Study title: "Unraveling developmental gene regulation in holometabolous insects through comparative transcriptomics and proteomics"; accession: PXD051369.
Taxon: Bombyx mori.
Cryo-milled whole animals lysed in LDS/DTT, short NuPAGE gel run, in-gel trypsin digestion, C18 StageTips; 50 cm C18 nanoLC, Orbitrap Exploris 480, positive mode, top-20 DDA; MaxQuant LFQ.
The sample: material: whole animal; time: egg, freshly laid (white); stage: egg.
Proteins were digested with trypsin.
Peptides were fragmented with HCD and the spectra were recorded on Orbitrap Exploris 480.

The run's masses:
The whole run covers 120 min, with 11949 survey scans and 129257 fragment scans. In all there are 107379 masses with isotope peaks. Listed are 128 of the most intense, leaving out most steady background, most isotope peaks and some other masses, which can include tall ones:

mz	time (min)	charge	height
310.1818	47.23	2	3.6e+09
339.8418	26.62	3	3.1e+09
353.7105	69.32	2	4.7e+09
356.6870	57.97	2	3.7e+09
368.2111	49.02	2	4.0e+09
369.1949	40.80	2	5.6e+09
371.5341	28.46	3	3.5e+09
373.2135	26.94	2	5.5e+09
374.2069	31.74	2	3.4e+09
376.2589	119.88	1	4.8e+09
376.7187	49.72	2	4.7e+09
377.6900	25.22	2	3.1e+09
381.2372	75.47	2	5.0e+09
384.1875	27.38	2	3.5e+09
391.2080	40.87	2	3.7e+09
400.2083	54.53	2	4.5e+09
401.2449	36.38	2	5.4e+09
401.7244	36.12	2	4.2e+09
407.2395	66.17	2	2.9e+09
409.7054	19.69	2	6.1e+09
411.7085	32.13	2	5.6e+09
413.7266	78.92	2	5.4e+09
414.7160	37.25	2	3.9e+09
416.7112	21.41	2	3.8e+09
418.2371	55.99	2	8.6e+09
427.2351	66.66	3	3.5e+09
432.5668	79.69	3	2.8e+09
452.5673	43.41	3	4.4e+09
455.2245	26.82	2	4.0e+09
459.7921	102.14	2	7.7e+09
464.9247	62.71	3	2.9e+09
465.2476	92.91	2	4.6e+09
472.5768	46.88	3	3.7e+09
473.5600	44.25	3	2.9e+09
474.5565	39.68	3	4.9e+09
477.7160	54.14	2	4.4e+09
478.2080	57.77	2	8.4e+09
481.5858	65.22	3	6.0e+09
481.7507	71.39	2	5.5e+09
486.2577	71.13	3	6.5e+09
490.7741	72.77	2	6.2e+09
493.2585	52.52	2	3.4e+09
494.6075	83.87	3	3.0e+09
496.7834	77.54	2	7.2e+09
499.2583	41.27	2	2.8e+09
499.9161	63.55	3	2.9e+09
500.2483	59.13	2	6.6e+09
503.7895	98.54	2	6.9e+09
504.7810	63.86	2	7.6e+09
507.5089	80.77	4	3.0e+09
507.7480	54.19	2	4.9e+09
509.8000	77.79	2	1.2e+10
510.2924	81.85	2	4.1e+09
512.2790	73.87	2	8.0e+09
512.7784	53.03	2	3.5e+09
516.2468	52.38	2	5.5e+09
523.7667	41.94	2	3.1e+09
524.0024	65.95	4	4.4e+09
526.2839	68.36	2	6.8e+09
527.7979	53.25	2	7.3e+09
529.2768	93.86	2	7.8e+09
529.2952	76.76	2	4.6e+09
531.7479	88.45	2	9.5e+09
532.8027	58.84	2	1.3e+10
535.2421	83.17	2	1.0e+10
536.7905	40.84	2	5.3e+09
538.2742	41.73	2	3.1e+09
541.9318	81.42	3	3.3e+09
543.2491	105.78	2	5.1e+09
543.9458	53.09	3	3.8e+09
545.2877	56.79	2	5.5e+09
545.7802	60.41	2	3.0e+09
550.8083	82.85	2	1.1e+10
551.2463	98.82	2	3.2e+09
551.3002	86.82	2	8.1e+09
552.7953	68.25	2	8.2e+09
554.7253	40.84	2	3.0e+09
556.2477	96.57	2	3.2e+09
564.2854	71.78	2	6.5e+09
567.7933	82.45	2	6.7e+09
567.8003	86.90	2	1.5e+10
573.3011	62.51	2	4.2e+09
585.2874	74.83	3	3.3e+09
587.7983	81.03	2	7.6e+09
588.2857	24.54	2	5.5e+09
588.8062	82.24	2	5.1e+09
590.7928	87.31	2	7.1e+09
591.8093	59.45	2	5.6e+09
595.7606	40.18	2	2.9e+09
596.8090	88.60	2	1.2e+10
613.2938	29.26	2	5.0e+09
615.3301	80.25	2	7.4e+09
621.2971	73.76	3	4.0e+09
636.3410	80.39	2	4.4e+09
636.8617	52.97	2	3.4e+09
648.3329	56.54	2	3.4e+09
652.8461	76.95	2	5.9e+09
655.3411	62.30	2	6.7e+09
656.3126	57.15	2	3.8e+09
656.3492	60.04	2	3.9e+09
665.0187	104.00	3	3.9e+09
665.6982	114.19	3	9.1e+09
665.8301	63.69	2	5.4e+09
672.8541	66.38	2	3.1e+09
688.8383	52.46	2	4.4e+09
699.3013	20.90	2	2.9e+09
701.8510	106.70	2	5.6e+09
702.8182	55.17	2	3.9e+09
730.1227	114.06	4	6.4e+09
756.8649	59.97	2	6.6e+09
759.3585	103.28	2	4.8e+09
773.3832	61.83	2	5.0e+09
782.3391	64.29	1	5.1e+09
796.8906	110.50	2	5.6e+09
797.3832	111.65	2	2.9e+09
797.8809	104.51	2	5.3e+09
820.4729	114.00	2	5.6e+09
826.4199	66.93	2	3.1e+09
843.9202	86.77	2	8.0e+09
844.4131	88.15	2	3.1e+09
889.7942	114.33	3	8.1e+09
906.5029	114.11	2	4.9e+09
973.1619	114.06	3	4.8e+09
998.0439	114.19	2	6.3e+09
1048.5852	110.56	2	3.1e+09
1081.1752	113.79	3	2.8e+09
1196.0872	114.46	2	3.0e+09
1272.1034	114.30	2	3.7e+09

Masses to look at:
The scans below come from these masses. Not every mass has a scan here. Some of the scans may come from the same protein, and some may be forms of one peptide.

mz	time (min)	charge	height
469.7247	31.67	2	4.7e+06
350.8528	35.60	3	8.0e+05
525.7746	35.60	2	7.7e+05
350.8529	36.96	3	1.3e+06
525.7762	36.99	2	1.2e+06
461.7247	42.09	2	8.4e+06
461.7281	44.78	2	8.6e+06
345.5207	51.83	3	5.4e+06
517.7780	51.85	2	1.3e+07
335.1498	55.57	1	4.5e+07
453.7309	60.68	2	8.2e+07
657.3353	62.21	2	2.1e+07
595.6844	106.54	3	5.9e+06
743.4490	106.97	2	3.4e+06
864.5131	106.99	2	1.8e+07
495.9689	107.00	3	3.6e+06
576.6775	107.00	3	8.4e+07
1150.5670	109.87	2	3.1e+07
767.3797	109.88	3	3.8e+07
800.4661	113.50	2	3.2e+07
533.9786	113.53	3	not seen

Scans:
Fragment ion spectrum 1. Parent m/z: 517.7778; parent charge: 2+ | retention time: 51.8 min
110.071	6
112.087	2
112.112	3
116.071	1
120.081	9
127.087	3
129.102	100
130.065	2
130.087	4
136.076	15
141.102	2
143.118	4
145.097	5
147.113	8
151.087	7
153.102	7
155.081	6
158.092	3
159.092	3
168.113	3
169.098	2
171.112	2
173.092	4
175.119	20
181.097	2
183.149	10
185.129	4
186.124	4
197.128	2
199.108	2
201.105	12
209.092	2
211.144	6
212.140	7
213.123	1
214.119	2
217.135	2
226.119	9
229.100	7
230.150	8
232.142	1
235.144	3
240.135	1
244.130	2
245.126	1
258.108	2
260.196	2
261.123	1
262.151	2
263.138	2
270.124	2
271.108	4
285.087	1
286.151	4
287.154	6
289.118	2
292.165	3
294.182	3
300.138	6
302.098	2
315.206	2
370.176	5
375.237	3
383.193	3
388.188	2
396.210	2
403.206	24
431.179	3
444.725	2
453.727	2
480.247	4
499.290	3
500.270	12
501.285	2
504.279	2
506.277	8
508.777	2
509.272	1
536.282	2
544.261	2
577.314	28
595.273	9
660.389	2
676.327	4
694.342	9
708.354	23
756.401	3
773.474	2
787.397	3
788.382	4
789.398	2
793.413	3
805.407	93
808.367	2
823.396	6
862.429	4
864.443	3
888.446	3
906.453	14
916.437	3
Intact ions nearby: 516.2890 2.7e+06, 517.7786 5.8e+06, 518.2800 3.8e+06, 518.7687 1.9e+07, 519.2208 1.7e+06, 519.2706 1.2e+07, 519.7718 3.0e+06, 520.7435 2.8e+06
Ranked matches:
#1 KTPMAMLSR: 99%
From: Gephyrin (BmGphn, A0A2Z6BY24)
Fragment ions: y7 at 805.407; y5 at 577.314; y7++ at 403.206; y6 at 708.354; y1 at 175.119; y8 at 906.453; b2 at 230.150; y4 at 506.277; b2-H2O at 212.140; int(PMA) at 300.138; y7-NH3 at 788.382; y8-H2O at 888.446; y3 at 375.237; int(PMAM) at 431.179; y7-H2O at 787.397; y1-NH3 at 158.092; p-H2O++ at 508.777; y2 at 262.151; int(PMAML) at 544.261; y8++ at 453.727; imm(R-NH3) at 112.087; y8-H2O++ at 444.725; b2-NH3 at 213.123; y2-NH3 at 245.126

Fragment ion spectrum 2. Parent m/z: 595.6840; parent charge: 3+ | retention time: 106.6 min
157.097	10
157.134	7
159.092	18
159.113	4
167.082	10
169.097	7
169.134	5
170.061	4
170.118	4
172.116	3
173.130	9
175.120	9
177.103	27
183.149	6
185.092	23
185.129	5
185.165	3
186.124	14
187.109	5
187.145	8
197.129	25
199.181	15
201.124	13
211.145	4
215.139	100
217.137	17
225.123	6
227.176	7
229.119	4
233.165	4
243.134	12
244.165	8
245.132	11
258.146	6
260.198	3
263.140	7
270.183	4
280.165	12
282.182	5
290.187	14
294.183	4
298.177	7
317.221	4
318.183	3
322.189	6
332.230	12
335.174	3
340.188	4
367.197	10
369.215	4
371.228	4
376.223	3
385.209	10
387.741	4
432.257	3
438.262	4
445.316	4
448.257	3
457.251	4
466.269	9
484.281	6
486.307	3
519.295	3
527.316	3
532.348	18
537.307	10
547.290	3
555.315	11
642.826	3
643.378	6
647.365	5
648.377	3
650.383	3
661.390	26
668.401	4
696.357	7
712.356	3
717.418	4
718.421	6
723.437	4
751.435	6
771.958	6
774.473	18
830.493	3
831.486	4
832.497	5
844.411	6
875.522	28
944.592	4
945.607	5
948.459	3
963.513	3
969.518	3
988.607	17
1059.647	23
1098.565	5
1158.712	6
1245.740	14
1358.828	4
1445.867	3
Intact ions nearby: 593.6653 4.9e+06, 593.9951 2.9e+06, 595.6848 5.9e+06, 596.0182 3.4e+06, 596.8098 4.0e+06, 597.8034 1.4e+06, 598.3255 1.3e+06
Ranked matches:
#1 EIPSISVALTLESLKK(+57.02): 70%
From: Gephyrin (BmGphn, A0A2Z6BY24), if the peptide is right
Fragment ions: a2 at 215.139; y7 at 875.522; y5 at 661.390; y9 at 1059.647; y6 at 774.473; y4 at 532.348; y8 at 988.607; y11 at 1245.740; y1-H2O at 186.124; b2 at 243.134; y2 at 332.230; int(IPS-H2O) at 280.165; int(PSISVA) at 555.315; int(PSIS) at 385.209; int(IPS) at 298.177; b2-H2O at 225.123; y10 at 1158.712; int(PSISV) at 484.281; int(SVA) at 258.146; y5-H2O at 643.378; y14++ at 771.958; y1-NH3 at 187.109; y3 at 445.316; y13++ at 723.437; int(ISVA) at 371.228; y12 at 1358.828; y7++ at 438.262; y6++ at 387.741; b3 at 340.188; y13 at 1445.867

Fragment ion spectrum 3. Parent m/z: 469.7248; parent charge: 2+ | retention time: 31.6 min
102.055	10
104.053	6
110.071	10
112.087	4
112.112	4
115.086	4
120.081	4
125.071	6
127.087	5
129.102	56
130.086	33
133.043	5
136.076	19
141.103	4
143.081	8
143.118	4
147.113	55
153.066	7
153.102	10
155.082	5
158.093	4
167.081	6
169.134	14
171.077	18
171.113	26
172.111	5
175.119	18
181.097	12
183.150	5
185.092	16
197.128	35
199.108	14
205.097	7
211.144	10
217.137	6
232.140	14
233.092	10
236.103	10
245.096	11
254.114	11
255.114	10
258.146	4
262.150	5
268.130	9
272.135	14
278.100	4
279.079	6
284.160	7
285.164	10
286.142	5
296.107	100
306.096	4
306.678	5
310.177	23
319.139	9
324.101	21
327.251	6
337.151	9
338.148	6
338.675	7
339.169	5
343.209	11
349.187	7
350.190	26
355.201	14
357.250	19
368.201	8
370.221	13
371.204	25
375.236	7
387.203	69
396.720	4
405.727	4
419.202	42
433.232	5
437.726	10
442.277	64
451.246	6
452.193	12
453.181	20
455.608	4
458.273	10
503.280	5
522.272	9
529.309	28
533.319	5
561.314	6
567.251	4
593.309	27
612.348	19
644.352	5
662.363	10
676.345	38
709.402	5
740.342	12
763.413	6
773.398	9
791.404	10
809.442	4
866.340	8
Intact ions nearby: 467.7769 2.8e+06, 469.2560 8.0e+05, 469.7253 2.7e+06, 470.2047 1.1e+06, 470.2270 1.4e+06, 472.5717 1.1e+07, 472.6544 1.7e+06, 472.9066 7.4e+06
Relative to scan 1, the neutral mass is about 96.11 Da lighter. Shared peaks include scan 1's y1, y2 and y3.
Ranked matches:
#1 TPM(+15.99)AM(+15.99)LSR: 90%
From: Gephyrin (BmGphn, A0A2Z6BY24)
Fragment ions: y7-CH4SO++ at 387.203; y7++ at 419.202; y6-CH4SO at 676.345; y5-CH4SO at 529.309; y5 at 593.309; a2 at 171.113; y1 at 175.119; b2 at 199.108; y6 at 740.342; b2-H2O at 181.097; p-CH4SO++ at 437.726; y4-CH4SO at 458.273; y7-CH4SO at 773.398; y4 at 522.272; y3 at 375.236; imm(M) at 104.053; y2 at 262.150; imm(R-NH3) at 112.087; y1-NH3 at 158.093

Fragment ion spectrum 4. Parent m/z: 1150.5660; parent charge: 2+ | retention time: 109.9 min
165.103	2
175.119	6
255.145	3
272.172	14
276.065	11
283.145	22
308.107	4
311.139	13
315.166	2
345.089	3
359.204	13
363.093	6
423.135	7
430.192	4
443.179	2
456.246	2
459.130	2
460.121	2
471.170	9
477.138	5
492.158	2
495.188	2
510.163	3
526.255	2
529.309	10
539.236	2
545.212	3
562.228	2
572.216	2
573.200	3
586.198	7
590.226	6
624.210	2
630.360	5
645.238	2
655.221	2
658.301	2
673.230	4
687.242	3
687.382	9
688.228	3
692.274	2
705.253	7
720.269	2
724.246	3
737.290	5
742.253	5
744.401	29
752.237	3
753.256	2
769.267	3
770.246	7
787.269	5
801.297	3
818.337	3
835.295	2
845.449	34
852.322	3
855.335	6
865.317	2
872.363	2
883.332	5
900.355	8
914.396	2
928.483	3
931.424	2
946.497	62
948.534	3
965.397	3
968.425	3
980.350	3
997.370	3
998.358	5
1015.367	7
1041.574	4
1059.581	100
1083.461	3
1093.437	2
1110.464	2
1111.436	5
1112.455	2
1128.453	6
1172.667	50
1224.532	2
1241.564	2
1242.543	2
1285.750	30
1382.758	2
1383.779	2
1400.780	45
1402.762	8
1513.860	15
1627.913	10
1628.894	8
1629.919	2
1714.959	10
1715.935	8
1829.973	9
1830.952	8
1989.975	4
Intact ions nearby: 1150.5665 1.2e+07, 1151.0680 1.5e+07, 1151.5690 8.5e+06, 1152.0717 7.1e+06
Ranked matches:
#1 YFC(+57.02)DSNLDLILTTGGTGLSPR: 99%
From: Gephyrin (BmGphn, A0A2Z6BY24)
Fragment ions: y11 at 1059.581; y10 at 946.497; y12 at 1172.667; y14 at 1400.780; y9 at 845.449; y13 at 1285.750; y8 at 744.401; a2 at 283.145; y15 at 1513.860; y2 at 272.172; y3 at 359.204; b2 at 311.139; int(C(+57.02)D) at 276.065; y16 at 1627.913; y5 at 529.309; y17 at 1714.959; y18 at 1829.973; b3 at 471.170; y7 at 687.382; b7 at 900.355; int(FC(+57.02)D) at 423.135; b4 at 586.198; b6-NH3 at 770.246; y1 at 175.119; int(C(+57.02)DSN) at 477.138; b9-NH3 at 1111.436; b7-NH3 at 883.332; b8-NH3 at 998.358; y6 at 630.360; b6 at 787.269; int(DSNL) at 430.192; int(FC(+57.02)) at 308.107; y19 at 1989.975; y11-H2O at 1041.574; b5 at 673.230; y2-NH3 at 255.145; b8-H2O at 997.370; int(FC(+57.02)DS) at 510.163; b6-H2O at 769.267; y10-H2O at 928.483; b5-H2O at 655.221; y14-H2O at 1382.758; b10-NH3 at 1224.532; int(NLDL) at 456.246; b10 at 1241.564; a5 at 645.238; a7 at 872.363; b9-H2O at 1110.464; a3 at 443.179; int(SNL) at 315.166

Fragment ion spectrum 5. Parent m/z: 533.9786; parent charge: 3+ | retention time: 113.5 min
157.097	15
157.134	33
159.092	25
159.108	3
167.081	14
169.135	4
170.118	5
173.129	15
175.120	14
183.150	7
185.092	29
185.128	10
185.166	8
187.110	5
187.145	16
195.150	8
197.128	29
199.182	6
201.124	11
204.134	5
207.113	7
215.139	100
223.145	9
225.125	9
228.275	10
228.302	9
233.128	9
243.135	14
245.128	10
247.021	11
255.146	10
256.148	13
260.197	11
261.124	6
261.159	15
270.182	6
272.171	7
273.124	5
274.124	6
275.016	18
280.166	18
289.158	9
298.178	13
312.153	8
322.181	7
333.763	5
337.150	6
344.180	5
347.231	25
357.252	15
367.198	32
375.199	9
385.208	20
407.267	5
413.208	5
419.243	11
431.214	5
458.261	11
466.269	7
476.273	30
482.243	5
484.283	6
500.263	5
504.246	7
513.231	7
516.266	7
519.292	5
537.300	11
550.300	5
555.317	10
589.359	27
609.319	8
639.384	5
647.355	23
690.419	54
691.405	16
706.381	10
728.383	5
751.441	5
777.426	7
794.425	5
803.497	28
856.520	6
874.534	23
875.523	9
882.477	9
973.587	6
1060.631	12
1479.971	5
Ranked matches:
#1 EIPSISVALTLESLK: 99%
From: Gephyrin (BmGphn, A0A2Z6BY24)
Fragment ions: a2 at 215.139; y6 at 690.419; y4 at 476.273; y7 at 803.497; y5 at 589.359; y3 at 347.231; y8 at 874.534; int(PSIS) at 385.208; int(IPS-H2O) at 280.166; b2 at 243.135; int(IPS) at 298.178; y10 at 1060.631; y4-H2O at 458.261; y2 at 260.197; int(PSISVA) at 555.317; b2-H2O at 225.125; b6-H2O at 609.319; b3-H2O at 322.181; y8-H2O at 856.520; y9 at 973.587; int(TLES) at 431.214

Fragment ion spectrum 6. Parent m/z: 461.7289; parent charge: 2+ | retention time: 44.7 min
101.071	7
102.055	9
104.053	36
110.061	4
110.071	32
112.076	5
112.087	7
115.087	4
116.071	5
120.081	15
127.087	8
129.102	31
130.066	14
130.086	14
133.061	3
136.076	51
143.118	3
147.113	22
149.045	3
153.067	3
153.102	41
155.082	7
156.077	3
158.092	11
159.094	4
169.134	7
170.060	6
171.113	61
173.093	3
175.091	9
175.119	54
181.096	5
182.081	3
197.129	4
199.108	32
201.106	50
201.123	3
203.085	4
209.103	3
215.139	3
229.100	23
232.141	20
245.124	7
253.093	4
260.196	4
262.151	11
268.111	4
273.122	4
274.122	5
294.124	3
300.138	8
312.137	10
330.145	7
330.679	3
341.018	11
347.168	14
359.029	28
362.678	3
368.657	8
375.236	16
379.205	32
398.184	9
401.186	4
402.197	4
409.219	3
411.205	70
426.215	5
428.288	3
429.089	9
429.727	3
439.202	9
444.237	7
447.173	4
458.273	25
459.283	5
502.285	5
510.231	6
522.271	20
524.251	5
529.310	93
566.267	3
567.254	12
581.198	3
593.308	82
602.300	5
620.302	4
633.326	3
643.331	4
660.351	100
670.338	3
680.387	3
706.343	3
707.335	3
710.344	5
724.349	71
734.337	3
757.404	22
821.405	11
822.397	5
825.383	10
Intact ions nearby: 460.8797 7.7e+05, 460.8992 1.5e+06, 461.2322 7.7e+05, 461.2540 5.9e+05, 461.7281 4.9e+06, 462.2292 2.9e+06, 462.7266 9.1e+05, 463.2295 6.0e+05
Against scan 3, the neutral mass is about 15.99 Da lighter. Recurring here: that scan's b2, y1, y2, y3, y4 and y5. Shifted by that mass, divided by the ion's charge: that scan's y6 to 724.349, y7++ to 411.205.
Ranked matches:
#1 TPMAM(+15.99)LSR: 99%
From: Gephyrin (BmGphn, A0A2Z6BY24)
Fragment ions: y6-CH4SO at 660.351; y5-CH4SO at 529.310; y5 at 593.308; y6 at 724.349; y7++ at 411.205; a2 at 171.113; y1 at 175.119; imm(M) at 104.053; b2 at 199.108; y7-CH4SO++ at 379.205; y4-CH4SO at 458.273; y7-CH4SO at 757.404; y4 at 522.271; y3 at 375.236; y2 at 262.151; y1-NH3 at 158.092; y7 at 821.405; b3-H2O at 312.137; int(PMA) at 300.138; imm(R-NH3) at 112.087; b3 at 330.145; y2-NH3 at 245.124; b2-H2O at 181.096; b4 at 401.186; int(PMAM(+15.99)) at 447.173; y7-H2O++ at 402.197; y6++ at 362.678; y6-H2O at 706.343; y6-CH4SO++ at 330.679; p-CH4SO++ at 429.727

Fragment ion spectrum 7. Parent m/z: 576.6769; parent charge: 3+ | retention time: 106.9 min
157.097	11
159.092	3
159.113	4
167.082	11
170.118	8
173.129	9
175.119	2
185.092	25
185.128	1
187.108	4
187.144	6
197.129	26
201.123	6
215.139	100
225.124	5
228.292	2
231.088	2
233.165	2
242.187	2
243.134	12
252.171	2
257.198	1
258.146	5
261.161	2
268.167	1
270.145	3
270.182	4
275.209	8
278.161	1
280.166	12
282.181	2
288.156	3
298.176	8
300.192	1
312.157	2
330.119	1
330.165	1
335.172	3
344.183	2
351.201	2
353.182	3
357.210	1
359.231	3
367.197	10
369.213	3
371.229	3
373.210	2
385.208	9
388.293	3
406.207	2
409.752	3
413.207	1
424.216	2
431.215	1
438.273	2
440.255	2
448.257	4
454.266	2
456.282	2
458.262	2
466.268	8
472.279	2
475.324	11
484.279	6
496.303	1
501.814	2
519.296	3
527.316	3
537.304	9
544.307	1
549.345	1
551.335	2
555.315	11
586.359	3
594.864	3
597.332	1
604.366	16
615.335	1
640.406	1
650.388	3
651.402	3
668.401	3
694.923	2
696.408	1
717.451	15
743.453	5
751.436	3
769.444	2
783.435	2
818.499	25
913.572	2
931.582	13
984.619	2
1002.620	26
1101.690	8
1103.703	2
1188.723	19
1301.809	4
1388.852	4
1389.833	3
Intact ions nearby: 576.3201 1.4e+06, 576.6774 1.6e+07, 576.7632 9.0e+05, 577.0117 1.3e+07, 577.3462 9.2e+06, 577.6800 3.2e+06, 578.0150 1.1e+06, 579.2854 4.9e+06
Compared with scan 5, this peptide measures about 128.09 Da heavier. The peaks in common include scan 5's b2. Moved by the same mass: that scan's y2 to 388.293 (y3 here), y3 to 475.324 (y4 here), y4 to 604.366 (y5 here), y5 to 717.451 (y6 here), y6 to 818.499 (y7 here).
Ranked matches:
#1 EIPSISVALTLESLKK: 99%
From: Gephyrin (BmGphn, A0A2Z6BY24)
Fragment ions: a2 at 215.139; y9 at 1002.620; y7 at 818.499; int(PS) at 185.092; y11 at 1188.723; y5 at 604.366; y6 at 717.451; y8 at 931.582; int(IPS-H2O) at 280.166; b2 at 243.134; int(PSISVA) at 555.315; int(PS-CO) at 157.097; y4 at 475.324; int(PS-H2O) at 167.082; int(PSIS) at 385.208; int(SI-CO) at 173.129; y2 at 275.209; y10 at 1101.690; int(IPS) at 298.176; int(PSISV) at 484.279; int(SI) at 201.123; y14++ at 743.453; b2-H2O at 225.124; int(SVA) at 258.146; y13 at 1388.852; int(SV-CO) at 159.113; int(SV) at 187.108; y12 at 1301.809; int(SIS) at 288.156; int(SIS-H2O) at 270.145; y11++ at 594.864; y12++ at 651.402; y7++ at 409.752; int(ISVA) at 371.229; y5-H2O at 586.359; y6++ at 359.231; y3 at 388.293; int(LK) at 242.187; y13++ at 694.923; y9-H2O at 984.619; int(ISV-H2O) at 282.181; y9++ at 501.814; int(LES-H2O) at 312.157; int(TLE) at 344.183; y8-H2O at 913.572; int(ESLK) at 458.262; int(TLES) at 431.215; y2-H2O at 257.198; int(LES) at 330.165; int(AL) at 185.128; int(ISV) at 300.192

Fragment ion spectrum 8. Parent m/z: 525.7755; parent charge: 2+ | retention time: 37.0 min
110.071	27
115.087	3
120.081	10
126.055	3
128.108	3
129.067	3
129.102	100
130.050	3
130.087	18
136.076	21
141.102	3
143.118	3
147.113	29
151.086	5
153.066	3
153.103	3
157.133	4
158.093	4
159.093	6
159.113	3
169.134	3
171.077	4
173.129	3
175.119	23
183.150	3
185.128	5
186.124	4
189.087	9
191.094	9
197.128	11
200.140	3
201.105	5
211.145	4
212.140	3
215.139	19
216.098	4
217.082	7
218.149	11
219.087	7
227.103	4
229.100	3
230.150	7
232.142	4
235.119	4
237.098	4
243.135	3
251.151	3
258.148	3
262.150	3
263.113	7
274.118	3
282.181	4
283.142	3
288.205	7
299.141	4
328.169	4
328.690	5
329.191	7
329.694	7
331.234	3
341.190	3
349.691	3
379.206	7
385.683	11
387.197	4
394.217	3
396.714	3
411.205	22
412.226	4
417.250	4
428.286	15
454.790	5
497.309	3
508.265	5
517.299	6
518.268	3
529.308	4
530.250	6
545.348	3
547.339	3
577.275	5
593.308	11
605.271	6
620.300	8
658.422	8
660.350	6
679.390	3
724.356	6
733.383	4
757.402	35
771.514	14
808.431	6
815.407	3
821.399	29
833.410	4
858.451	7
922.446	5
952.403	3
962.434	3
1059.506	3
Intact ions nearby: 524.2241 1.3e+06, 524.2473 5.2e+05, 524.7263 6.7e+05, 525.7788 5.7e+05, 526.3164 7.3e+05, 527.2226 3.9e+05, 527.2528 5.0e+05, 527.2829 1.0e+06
Against scan 1, this peptide measures about 16.00 Da heavier. Shared peaks include scan 1's b2, y1 and y2. Shifted by that mass, divided by the ion's charge: that scan's y5 to 593.308, y6 to 724.356, y7 to 821.399, y7++ to 411.205, y8 to 922.446.
Ranked matches:
#1 KTPMAM(+15.99)LSR: 85%
From: Gephyrin (BmGphn, A0A2Z6BY24)
Fragment ions: y7-CH4SO at 757.402; y7 at 821.399; y1 at 175.119; y7++ at 411.205; y5 at 593.308; y8-CH4SO at 858.451; y7-CH4SO++ at 379.206; b2 at 230.150; y6 at 724.356; y6-CH4SO at 660.350; y8 at 922.446; y5-CH4SO at 529.308; y1-NH3 at 158.093; b2-H2O at 212.140; y2 at 262.150

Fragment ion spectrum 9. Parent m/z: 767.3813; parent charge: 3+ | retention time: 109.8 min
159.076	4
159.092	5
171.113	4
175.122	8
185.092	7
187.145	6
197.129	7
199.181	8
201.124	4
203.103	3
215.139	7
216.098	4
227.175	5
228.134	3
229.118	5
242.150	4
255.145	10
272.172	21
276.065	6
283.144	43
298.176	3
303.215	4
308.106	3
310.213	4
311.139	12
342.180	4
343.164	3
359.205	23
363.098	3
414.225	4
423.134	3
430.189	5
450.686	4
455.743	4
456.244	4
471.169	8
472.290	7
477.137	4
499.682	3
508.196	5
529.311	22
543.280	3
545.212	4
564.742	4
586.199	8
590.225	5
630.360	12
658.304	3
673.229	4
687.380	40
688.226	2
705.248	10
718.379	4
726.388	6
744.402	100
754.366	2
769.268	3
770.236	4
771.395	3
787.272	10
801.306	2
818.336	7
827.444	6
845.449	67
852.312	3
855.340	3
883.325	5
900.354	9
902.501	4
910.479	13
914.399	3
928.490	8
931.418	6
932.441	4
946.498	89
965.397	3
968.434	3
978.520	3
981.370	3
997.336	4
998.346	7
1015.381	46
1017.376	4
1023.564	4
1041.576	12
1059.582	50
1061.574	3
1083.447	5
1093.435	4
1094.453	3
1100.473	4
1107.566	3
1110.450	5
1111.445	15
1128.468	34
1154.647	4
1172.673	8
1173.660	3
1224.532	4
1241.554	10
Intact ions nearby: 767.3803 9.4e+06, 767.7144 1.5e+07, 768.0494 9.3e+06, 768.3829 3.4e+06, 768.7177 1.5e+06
The same neutral mass as scan 4, in a different charge state and at about the same time. Shared peaks include that scan's y5, y6, y7, y8, y9, y10, y11 and y12.
Ranked matches:
#1 YFC(+57.02)DSNLDLILTTGGTGLSPR: 99%
From: Gephyrin (BmGphn, A0A2Z6BY24)
Fragment ions: y8 at 744.402; y10 at 946.498; y9 at 845.449; y11 at 1059.582; b8 at 1015.381; a2 at 283.144; y7 at 687.380; b9 at 1128.468; y3 at 359.205; y5 at 529.311; y2 at 272.172; b9-NH3 at 1111.445; y11-H2O at 1041.576; y6 at 630.360; b2 at 311.139; b10 at 1241.554; y2-NH3 at 255.145; b6 at 787.272; b7 at 900.354; b4 at 586.199; b3 at 471.169; y10-H2O at 928.490; int(LI-CO) at 199.181; y12 at 1172.673; y1 at 175.122; int(LT-H2O) at 197.129; int(SP) at 185.092; int(LT) at 215.139; y4 at 472.290; int(C(+57.02)D) at 276.065; y9-H2O at 827.444; y8-H2O at 726.388; int(LT-CO) at 187.145; int(LD) at 229.118; int(LI) at 227.175; b7-NH3 at 883.325; b9-H2O at 1110.450; b10-NH3 at 1224.532; int(NLDL) at 456.244; int(GL) at 171.113; y12-H2O at 1154.647; int(C(+57.02)DSN) at 477.137; y9-H2O++ at 414.225; y3-NH3 at 342.180; a9 at 1100.473; int(TGG) at 216.098; int(TG) at 159.076; int(LS) at 201.124; b5 at 673.229; int(TT) at 203.103; int(C(+57.02)DS) at 363.098; y4-NH3++ at 228.134; int(LSP) at 298.176; b6-H2O at 769.268; int(FC(+57.02)D) at 423.134; int(NLD) at 343.164; int(FC(+57.02)) at 308.106

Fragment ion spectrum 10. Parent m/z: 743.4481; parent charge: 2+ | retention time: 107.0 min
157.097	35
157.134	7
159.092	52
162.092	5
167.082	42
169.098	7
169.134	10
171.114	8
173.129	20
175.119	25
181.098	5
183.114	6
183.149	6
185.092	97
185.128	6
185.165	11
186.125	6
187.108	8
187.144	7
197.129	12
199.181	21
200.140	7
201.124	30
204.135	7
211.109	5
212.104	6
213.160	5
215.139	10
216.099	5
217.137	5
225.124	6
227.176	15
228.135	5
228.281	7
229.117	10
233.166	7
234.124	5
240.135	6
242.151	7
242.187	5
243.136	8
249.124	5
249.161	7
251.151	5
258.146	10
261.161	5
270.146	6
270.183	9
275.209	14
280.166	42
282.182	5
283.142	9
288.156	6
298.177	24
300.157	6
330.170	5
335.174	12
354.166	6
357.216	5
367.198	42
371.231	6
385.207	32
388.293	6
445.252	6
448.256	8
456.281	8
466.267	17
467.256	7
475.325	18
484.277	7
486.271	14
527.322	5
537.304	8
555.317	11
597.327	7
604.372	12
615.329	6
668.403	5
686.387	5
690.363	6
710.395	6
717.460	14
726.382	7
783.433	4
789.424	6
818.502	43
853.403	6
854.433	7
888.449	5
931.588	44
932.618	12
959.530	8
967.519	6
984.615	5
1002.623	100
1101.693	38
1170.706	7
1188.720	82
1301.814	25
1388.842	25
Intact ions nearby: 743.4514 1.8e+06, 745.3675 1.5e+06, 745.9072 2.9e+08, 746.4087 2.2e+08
Against scan 7, this peptide measures about 242.13 Da lighter. The two peak together, so the shorter may have broken off the longer in the ion source. The peaks in common include scan 7's y6, y7, y8, y9, y10, y11, y12 and y13.
Ranked matches:
#1 PSISVALTLESLKK: 99%
From: Gephyrin (BmGphn, A0A2Z6BY24)
Fragment ions: y9 at 1002.623; b2 at 185.092; y11 at 1188.720; y8 at 931.588; y7 at 818.502; b4-H2O at 367.198; b3-H2O at 280.166; b2-H2O at 167.082; y10 at 1101.693; a2 at 157.097; b4 at 385.207; int(SI) at 201.124; y13 at 1388.842; y12 at 1301.814; b3 at 298.177; int(SI-CO) at 173.129; y4 at 475.325; b5-H2O at 466.267; y2 at 275.209; y6 at 717.460; y5 at 604.372; int(LT-H2O) at 197.129; b6 at 555.317; int(LT) at 215.139; int(SVA) at 258.146; a3 at 270.183; a5 at 456.281; int(SV) at 187.108; int(VA) at 171.114; b6-H2O at 537.304; int(LE) at 243.136; int(SV-H2O) at 169.098; y11-H2O at 1170.706; int(AL-CO) at 157.134; b5 at 484.277; int(LT-CO) at 187.144; int(LE-H2O) at 225.124; int(ISVA) at 371.231; int(SI-H2O) at 183.114; y3 at 388.293; int(SIS) at 288.156; int(SVA-H2O) at 240.135; int(AL) at 185.128; int(SIS-H2O) at 270.146; int(LK) at 242.187; a6 at 527.322; b7 at 668.403; a4 at 357.216; y9-H2O at 984.615

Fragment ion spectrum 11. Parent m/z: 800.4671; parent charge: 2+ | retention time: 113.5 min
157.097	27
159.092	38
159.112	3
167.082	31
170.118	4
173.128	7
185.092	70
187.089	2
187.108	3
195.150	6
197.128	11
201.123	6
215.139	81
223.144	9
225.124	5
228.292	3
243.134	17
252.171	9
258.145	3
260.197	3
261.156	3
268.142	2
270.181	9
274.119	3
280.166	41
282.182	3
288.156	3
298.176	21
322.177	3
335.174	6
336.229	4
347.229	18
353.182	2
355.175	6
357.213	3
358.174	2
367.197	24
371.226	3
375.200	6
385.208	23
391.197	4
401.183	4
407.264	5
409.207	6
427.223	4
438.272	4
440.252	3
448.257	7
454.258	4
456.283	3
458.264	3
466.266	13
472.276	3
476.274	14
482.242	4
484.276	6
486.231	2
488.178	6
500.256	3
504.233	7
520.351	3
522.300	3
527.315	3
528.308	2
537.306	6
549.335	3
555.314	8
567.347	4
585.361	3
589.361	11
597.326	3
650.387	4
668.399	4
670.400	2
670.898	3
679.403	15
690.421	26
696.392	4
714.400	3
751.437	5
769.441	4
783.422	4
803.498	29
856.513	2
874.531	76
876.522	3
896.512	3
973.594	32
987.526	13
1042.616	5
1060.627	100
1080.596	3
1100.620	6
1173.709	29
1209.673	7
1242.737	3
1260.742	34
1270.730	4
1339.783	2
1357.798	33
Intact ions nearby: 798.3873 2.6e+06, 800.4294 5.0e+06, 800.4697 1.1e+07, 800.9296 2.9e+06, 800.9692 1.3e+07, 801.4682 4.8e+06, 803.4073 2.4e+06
The same neutral mass as scan 5, at another charge and at about the same time. Shared peaks include that scan's y2, y3, y4, y5, y7, y8, y9 and y10.
Ranked matches:
#1 EIPSISVALTLESLK: 99%
From: Gephyrin (BmGphn, A0A2Z6BY24)
Fragment ions: y10 at 1060.627; a2 at 215.139; y8 at 874.531; int(PS) at 185.092; int(IPS-H2O) at 280.166; y12 at 1260.742; y13 at 1357.798; y9 at 973.594; int(PS-H2O) at 167.082; y11 at 1173.709; y7 at 803.498; int(PS-CO) at 157.097; int(PSIS) at 385.208; int(IPS) at 298.176; y3 at 347.229; b2 at 243.134; y13++ at 679.403; y4 at 476.274; y5 at 589.361; int(PSISVA) at 555.314; int(SI-CO) at 173.128; int(SI) at 201.123; int(PSISV) at 484.276; b4-H2O at 409.207; y10-H2O at 1042.616; b2-H2O at 225.124; b4 at 427.223; y2 at 260.197; y4-H2O at 458.264; int(SV) at 187.108; int(SV-CO) at 159.112; int(SVA) at 258.145; b3-H2O at 322.177; b5-H2O at 522.300; y13-H2O++ M+1 at 670.898; int(SIS) at 288.156; y12-H2O at 1242.737; y13-H2O++ at 670.400; y8-H2O at 856.513; y13-H2O at 1339.783

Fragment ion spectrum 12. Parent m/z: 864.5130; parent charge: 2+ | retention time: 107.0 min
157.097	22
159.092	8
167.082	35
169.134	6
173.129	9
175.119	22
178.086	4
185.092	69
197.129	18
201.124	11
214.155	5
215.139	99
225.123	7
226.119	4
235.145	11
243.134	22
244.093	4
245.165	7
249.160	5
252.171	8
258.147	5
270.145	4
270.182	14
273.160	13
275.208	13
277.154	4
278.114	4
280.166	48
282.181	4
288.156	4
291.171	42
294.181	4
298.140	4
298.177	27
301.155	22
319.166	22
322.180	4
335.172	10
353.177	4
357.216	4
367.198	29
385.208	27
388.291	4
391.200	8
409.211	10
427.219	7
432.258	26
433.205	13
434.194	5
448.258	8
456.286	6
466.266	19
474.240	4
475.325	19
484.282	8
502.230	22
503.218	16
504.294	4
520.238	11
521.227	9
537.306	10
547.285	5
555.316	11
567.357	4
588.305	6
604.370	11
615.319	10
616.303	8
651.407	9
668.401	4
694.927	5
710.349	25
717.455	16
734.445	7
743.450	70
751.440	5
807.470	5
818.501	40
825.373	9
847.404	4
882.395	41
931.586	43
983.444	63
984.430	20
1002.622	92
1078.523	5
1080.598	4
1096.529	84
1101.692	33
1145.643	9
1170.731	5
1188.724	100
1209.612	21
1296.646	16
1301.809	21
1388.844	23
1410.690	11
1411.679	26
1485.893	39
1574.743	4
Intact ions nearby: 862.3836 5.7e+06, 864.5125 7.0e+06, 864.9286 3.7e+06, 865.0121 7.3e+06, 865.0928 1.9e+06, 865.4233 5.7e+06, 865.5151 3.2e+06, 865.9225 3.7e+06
The same neutral mass as scan 7, at another charge and at about the same time. Shared peaks include scan 7's y9, y10, y11, y12, y12++, y13, y13++ and y14++.
Ranked matches:
#1 EIPSISVALTLESLKK: 99%
From: Gephyrin (BmGphn, A0A2Z6BY24)
Fragment ions: y11 at 1188.724; a2 at 215.139; y9 at 1002.622; y14++ at 743.450; int(IPS-H2O) at 280.166; y8 at 931.586; y7 at 818.501; y14 at 1485.893; y10 at 1101.692; int(PSIS) at 385.208; int(IPS) at 298.177; y13 at 1388.844; b2 at 243.134; y12 at 1301.809; y4 at 475.325; y6 at 717.455; y2 at 275.208; int(PSISVA) at 555.316; y5 at 604.370; b4-H2O at 409.211; y12++ at 651.407; int(PSISV) at 484.282; b4 at 427.219; b2-H2O at 225.123; y14-H2O++ at 734.445; y13++ at 694.927; int(SVA) at 258.147; int(SIS-H2O) at 270.145; y3 at 388.291; b3-H2O at 322.180; int(SIS) at 288.156

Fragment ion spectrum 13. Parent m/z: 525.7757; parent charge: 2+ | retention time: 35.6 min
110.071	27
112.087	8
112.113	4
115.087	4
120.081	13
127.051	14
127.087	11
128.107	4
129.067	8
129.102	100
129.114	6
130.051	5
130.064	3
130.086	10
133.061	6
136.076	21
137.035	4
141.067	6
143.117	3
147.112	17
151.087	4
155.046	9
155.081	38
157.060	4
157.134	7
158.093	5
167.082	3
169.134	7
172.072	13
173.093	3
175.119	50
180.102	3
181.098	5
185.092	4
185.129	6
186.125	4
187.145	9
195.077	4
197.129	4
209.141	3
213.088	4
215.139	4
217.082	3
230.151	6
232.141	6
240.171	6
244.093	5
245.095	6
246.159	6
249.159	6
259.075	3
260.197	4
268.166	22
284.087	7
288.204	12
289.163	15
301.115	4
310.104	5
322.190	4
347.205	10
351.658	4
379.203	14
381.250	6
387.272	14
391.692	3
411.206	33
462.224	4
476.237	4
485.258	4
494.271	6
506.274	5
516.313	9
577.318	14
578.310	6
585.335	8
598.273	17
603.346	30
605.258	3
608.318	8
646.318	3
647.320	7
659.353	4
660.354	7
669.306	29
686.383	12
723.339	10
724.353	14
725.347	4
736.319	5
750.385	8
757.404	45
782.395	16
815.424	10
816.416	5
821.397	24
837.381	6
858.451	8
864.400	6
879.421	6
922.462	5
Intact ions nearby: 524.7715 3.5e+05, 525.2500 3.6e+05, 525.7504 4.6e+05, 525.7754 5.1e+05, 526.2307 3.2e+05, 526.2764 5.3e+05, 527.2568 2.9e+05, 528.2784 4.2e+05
The same precursor as scan 8. A modification may sit on another residue here, which would move the fragments between the two sites. Recurring here: that scan's b2, y1, y6, y7, y7++ and y8.
Ranked matches:
#1 KTPM(+15.99)AMLSR: 98%
From: Gephyrin (BmGphn, A0A2Z6BY24)
Fragment ions: y1 at 175.119; y7-CH4SO at 757.404; y7++ at 411.206; y7 at 821.397; y5++ at 289.163; y5 at 577.318; y6 at 724.353; y8-CH4SO at 858.451; imm(R-NH3) at 112.087; y6-CH4SO at 660.354; b2 at 230.151; imm(R) at 129.114; y8 at 922.462; y4 at 506.274; y1-NH3 at 158.093

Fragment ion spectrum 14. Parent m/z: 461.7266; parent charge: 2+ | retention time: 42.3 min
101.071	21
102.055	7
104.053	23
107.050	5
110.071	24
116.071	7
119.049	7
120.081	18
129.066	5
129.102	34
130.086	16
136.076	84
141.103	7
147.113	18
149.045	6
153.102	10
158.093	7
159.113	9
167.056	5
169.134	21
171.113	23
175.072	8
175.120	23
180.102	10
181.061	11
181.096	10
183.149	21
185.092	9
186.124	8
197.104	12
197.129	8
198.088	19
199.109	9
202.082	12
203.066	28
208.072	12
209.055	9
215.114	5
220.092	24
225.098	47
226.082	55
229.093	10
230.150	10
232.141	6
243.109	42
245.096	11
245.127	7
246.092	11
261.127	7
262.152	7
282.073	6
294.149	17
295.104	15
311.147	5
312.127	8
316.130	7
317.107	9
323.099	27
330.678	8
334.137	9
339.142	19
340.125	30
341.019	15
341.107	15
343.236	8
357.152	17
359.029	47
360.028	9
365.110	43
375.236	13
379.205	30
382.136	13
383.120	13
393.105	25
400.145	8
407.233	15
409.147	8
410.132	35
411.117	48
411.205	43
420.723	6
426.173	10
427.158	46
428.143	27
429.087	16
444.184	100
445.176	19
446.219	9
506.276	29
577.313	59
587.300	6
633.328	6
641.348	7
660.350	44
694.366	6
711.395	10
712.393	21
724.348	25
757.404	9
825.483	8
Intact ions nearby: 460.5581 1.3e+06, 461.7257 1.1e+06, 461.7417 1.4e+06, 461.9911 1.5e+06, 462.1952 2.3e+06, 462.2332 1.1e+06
Same precursor as scan 6, but 2 min earlier. A modification may sit on another residue here, which would move the fragments between the two sites. Recurring here: that scan's b2, y1, y2, y3, y6 and y7++.
Ranked matches:
#1 TPM(+15.99)AMLSR: 99%
From: Gephyrin (BmGphn, A0A2Z6BY24)
Fragment ions: y5 at 577.313; y6-CH4SO at 660.350; y7++ at 411.205; y7-CH4SO++ at 379.205; y4 at 506.276; y6 at 724.348; imm(M) at 104.053; y1 at 175.120; a2 at 171.113; y3 at 375.236; b2-H2O at 181.096; y7-CH4SO at 757.404; b2 at 199.109; y2-NH3 at 245.127; y2 at 262.152; y1-NH3 at 158.093

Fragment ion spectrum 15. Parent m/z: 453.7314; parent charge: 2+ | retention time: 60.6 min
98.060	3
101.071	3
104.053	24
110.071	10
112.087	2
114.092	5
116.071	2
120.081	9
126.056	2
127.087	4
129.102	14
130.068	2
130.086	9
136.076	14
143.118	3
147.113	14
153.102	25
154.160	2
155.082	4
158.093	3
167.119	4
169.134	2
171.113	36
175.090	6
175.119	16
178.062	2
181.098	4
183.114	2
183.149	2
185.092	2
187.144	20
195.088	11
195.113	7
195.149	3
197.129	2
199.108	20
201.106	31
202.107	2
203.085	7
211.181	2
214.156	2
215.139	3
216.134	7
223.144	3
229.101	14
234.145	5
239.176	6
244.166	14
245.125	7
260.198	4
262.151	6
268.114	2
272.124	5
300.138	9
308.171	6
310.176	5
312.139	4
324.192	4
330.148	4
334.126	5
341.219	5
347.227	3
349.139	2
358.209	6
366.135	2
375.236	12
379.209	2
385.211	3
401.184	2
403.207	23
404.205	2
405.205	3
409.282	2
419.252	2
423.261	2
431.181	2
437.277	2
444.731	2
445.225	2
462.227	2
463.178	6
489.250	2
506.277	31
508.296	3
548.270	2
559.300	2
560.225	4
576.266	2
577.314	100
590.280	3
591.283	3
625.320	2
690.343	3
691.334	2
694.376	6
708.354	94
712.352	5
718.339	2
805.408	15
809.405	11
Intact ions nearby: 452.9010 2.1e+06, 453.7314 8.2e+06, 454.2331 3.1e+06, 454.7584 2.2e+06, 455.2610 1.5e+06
Relative to scan 14, the neutral mass is about 15.99 Da lighter. Shared peaks include scan 14's b2, y1, y2, y3, y4 and y5. Shifted by that mass, divided by the ion's charge: scan 14's y6 to 708.354, y7++ to 403.207.
Ranked matches:
#1 TPMAMLSR: 99%
From: Gephyrin (BmGphn, A0A2Z6BY24)
Fragment ions: y5 at 577.314; y6 at 708.354; a2 at 171.113; int(PM-CO) at 201.106; y4 at 506.277; imm(M) at 104.053; y7++ at 403.207; b2 at 199.108; y1 at 175.119; y7 at 805.408; int(PM) at 229.101; y3 at 375.236; int(PMA) at 300.138; int(MA) at 203.085; y2-NH3 at 245.125; int(MA-CO) at 175.090; y2 at 262.151; y3-NH3 at 358.209; int(MAM) at 334.126; b3-H2O at 312.139; b2-H2O at 181.098; b3 at 330.148; y1-NH3 at 158.093; y6-H2O at 690.343; imm(R-NH3) at 112.087; int(PM-CO) M+1 at 202.107; b4 at 401.184; y4-NH3 at 489.250; y6-NH3 at 691.334; int(PMAM) at 431.181; y5-H2O at 559.300

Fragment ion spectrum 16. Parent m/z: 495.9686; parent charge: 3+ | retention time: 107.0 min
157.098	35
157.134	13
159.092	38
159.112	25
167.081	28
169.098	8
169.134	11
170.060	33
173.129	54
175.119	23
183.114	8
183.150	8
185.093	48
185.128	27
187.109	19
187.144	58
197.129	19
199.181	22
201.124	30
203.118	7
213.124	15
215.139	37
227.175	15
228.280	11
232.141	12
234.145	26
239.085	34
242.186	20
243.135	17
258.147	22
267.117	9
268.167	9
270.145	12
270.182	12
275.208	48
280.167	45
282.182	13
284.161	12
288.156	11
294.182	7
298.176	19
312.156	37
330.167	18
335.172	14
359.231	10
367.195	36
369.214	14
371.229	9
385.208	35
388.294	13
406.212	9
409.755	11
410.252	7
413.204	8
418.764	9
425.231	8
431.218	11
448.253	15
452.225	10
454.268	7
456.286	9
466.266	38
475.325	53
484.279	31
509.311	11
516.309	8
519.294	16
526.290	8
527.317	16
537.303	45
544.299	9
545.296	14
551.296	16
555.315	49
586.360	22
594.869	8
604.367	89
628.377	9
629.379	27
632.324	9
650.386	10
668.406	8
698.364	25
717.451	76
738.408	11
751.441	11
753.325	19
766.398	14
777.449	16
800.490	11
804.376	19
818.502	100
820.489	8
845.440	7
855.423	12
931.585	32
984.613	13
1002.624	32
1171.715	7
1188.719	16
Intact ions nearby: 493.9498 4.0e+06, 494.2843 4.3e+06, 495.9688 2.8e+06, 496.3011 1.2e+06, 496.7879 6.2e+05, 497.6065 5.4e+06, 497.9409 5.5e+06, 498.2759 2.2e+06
Same neutral mass as scan 10, at another charge and at about the same time. The peaks in common include scan 10's y3, y4, y5, y6, y7, y8, y9 and y11.
Ranked matches:
#1 PSISVALTLESLKK: 99%
From: Gephyrin (BmGphn, A0A2Z6BY24)
Fragment ions: y7 at 818.502; y5 at 604.367; y6 at 717.451; int(LT-CO) at 187.144; int(SI-CO) at 173.129; y4 at 475.325; b6 at 555.315; b2 at 185.093; y2 at 275.208; b3-H2O at 280.167; b6-H2O at 537.303; b5-H2O at 466.266; int(LT) at 215.139; int(LES-H2O) at 312.156; b4-H2O at 367.195; b4 at 385.208; a2 at 157.098; y9 at 1002.624; y8 at 931.585; b5 at 484.279; int(SI) at 201.124; b2-H2O at 167.081; int(AL) at 185.128; int(SV-CO) at 159.112; int(SVA) at 258.147; y5-H2O at 586.360; int(LK) at 242.186; int(SV) at 187.109; b3 at 298.176; int(LT-H2O) at 197.129; int(LES) at 330.167; int(LE) at 243.135; a6 at 527.317; y11 at 1188.719; int(AL-CO) at 157.134; y3 at 388.294; y9-H2O at 984.613; int(SIS-H2O) at 270.145; a3 at 270.182; int(TLES) at 431.218; b8-H2O at 751.441; y7++ at 409.755; int(SIS) at 288.156; y7-H2O at 800.490; b7-H2O at 650.386; y6++ at 359.231; int(ISVA) at 371.229; a5 at 456.286; b7 at 668.406; y11++ at 594.869; int(SI-H2O) at 183.114; int(SV-H2O) at 169.098; y11-NH3 at 1171.715

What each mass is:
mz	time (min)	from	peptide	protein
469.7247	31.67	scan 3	TPM(+15.99)AM(+15.99)LSR	BmGphn
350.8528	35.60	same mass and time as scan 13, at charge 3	KTPM(+15.99)AMLSR	BmGphn
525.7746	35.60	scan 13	KTPM(+15.99)AMLSR	BmGphn
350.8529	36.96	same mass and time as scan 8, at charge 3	KTPMAM(+15.99)LSR	BmGphn
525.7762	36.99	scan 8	KTPMAM(+15.99)LSR	BmGphn
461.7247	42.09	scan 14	TPM(+15.99)AMLSR	BmGphn
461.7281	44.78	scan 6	TPMAM(+15.99)LSR	BmGphn
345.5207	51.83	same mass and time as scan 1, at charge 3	KTPMAMLSR	BmGphn
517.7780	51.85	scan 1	KTPMAMLSR	BmGphn
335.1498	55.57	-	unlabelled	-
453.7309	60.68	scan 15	TPMAMLSR	BmGphn
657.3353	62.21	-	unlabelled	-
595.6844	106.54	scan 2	EIPSISVALTLESLKK(+57.02) (uncertain)	BmGphn, if the peptide is right
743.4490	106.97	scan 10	PSISVALTLESLKK	BmGphn
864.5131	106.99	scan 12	EIPSISVALTLESLKK	BmGphn
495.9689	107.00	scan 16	PSISVALTLESLKK	BmGphn
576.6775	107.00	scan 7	EIPSISVALTLESLKK	BmGphn
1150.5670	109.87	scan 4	YFC(+57.02)DSNLDLILTTGGTGLSPR	BmGphn
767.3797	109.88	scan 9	YFC(+57.02)DSNLDLILTTGGTGLSPR	BmGphn
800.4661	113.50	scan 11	EIPSISVALTLESLK	BmGphn
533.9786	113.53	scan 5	EIPSISVALTLESLK	BmGphn

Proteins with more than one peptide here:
- Scans 1, 3, 4, 5, 6, 7, 8, 9, 10, 11, 12, 13, 14, 15 and 16: 6 peptides of Gephyrin (BmGphn, A0A2Z6BY24). These scans cover residues 58-78 and 92-115 of its 616 residues. Scan 2 may belong here too.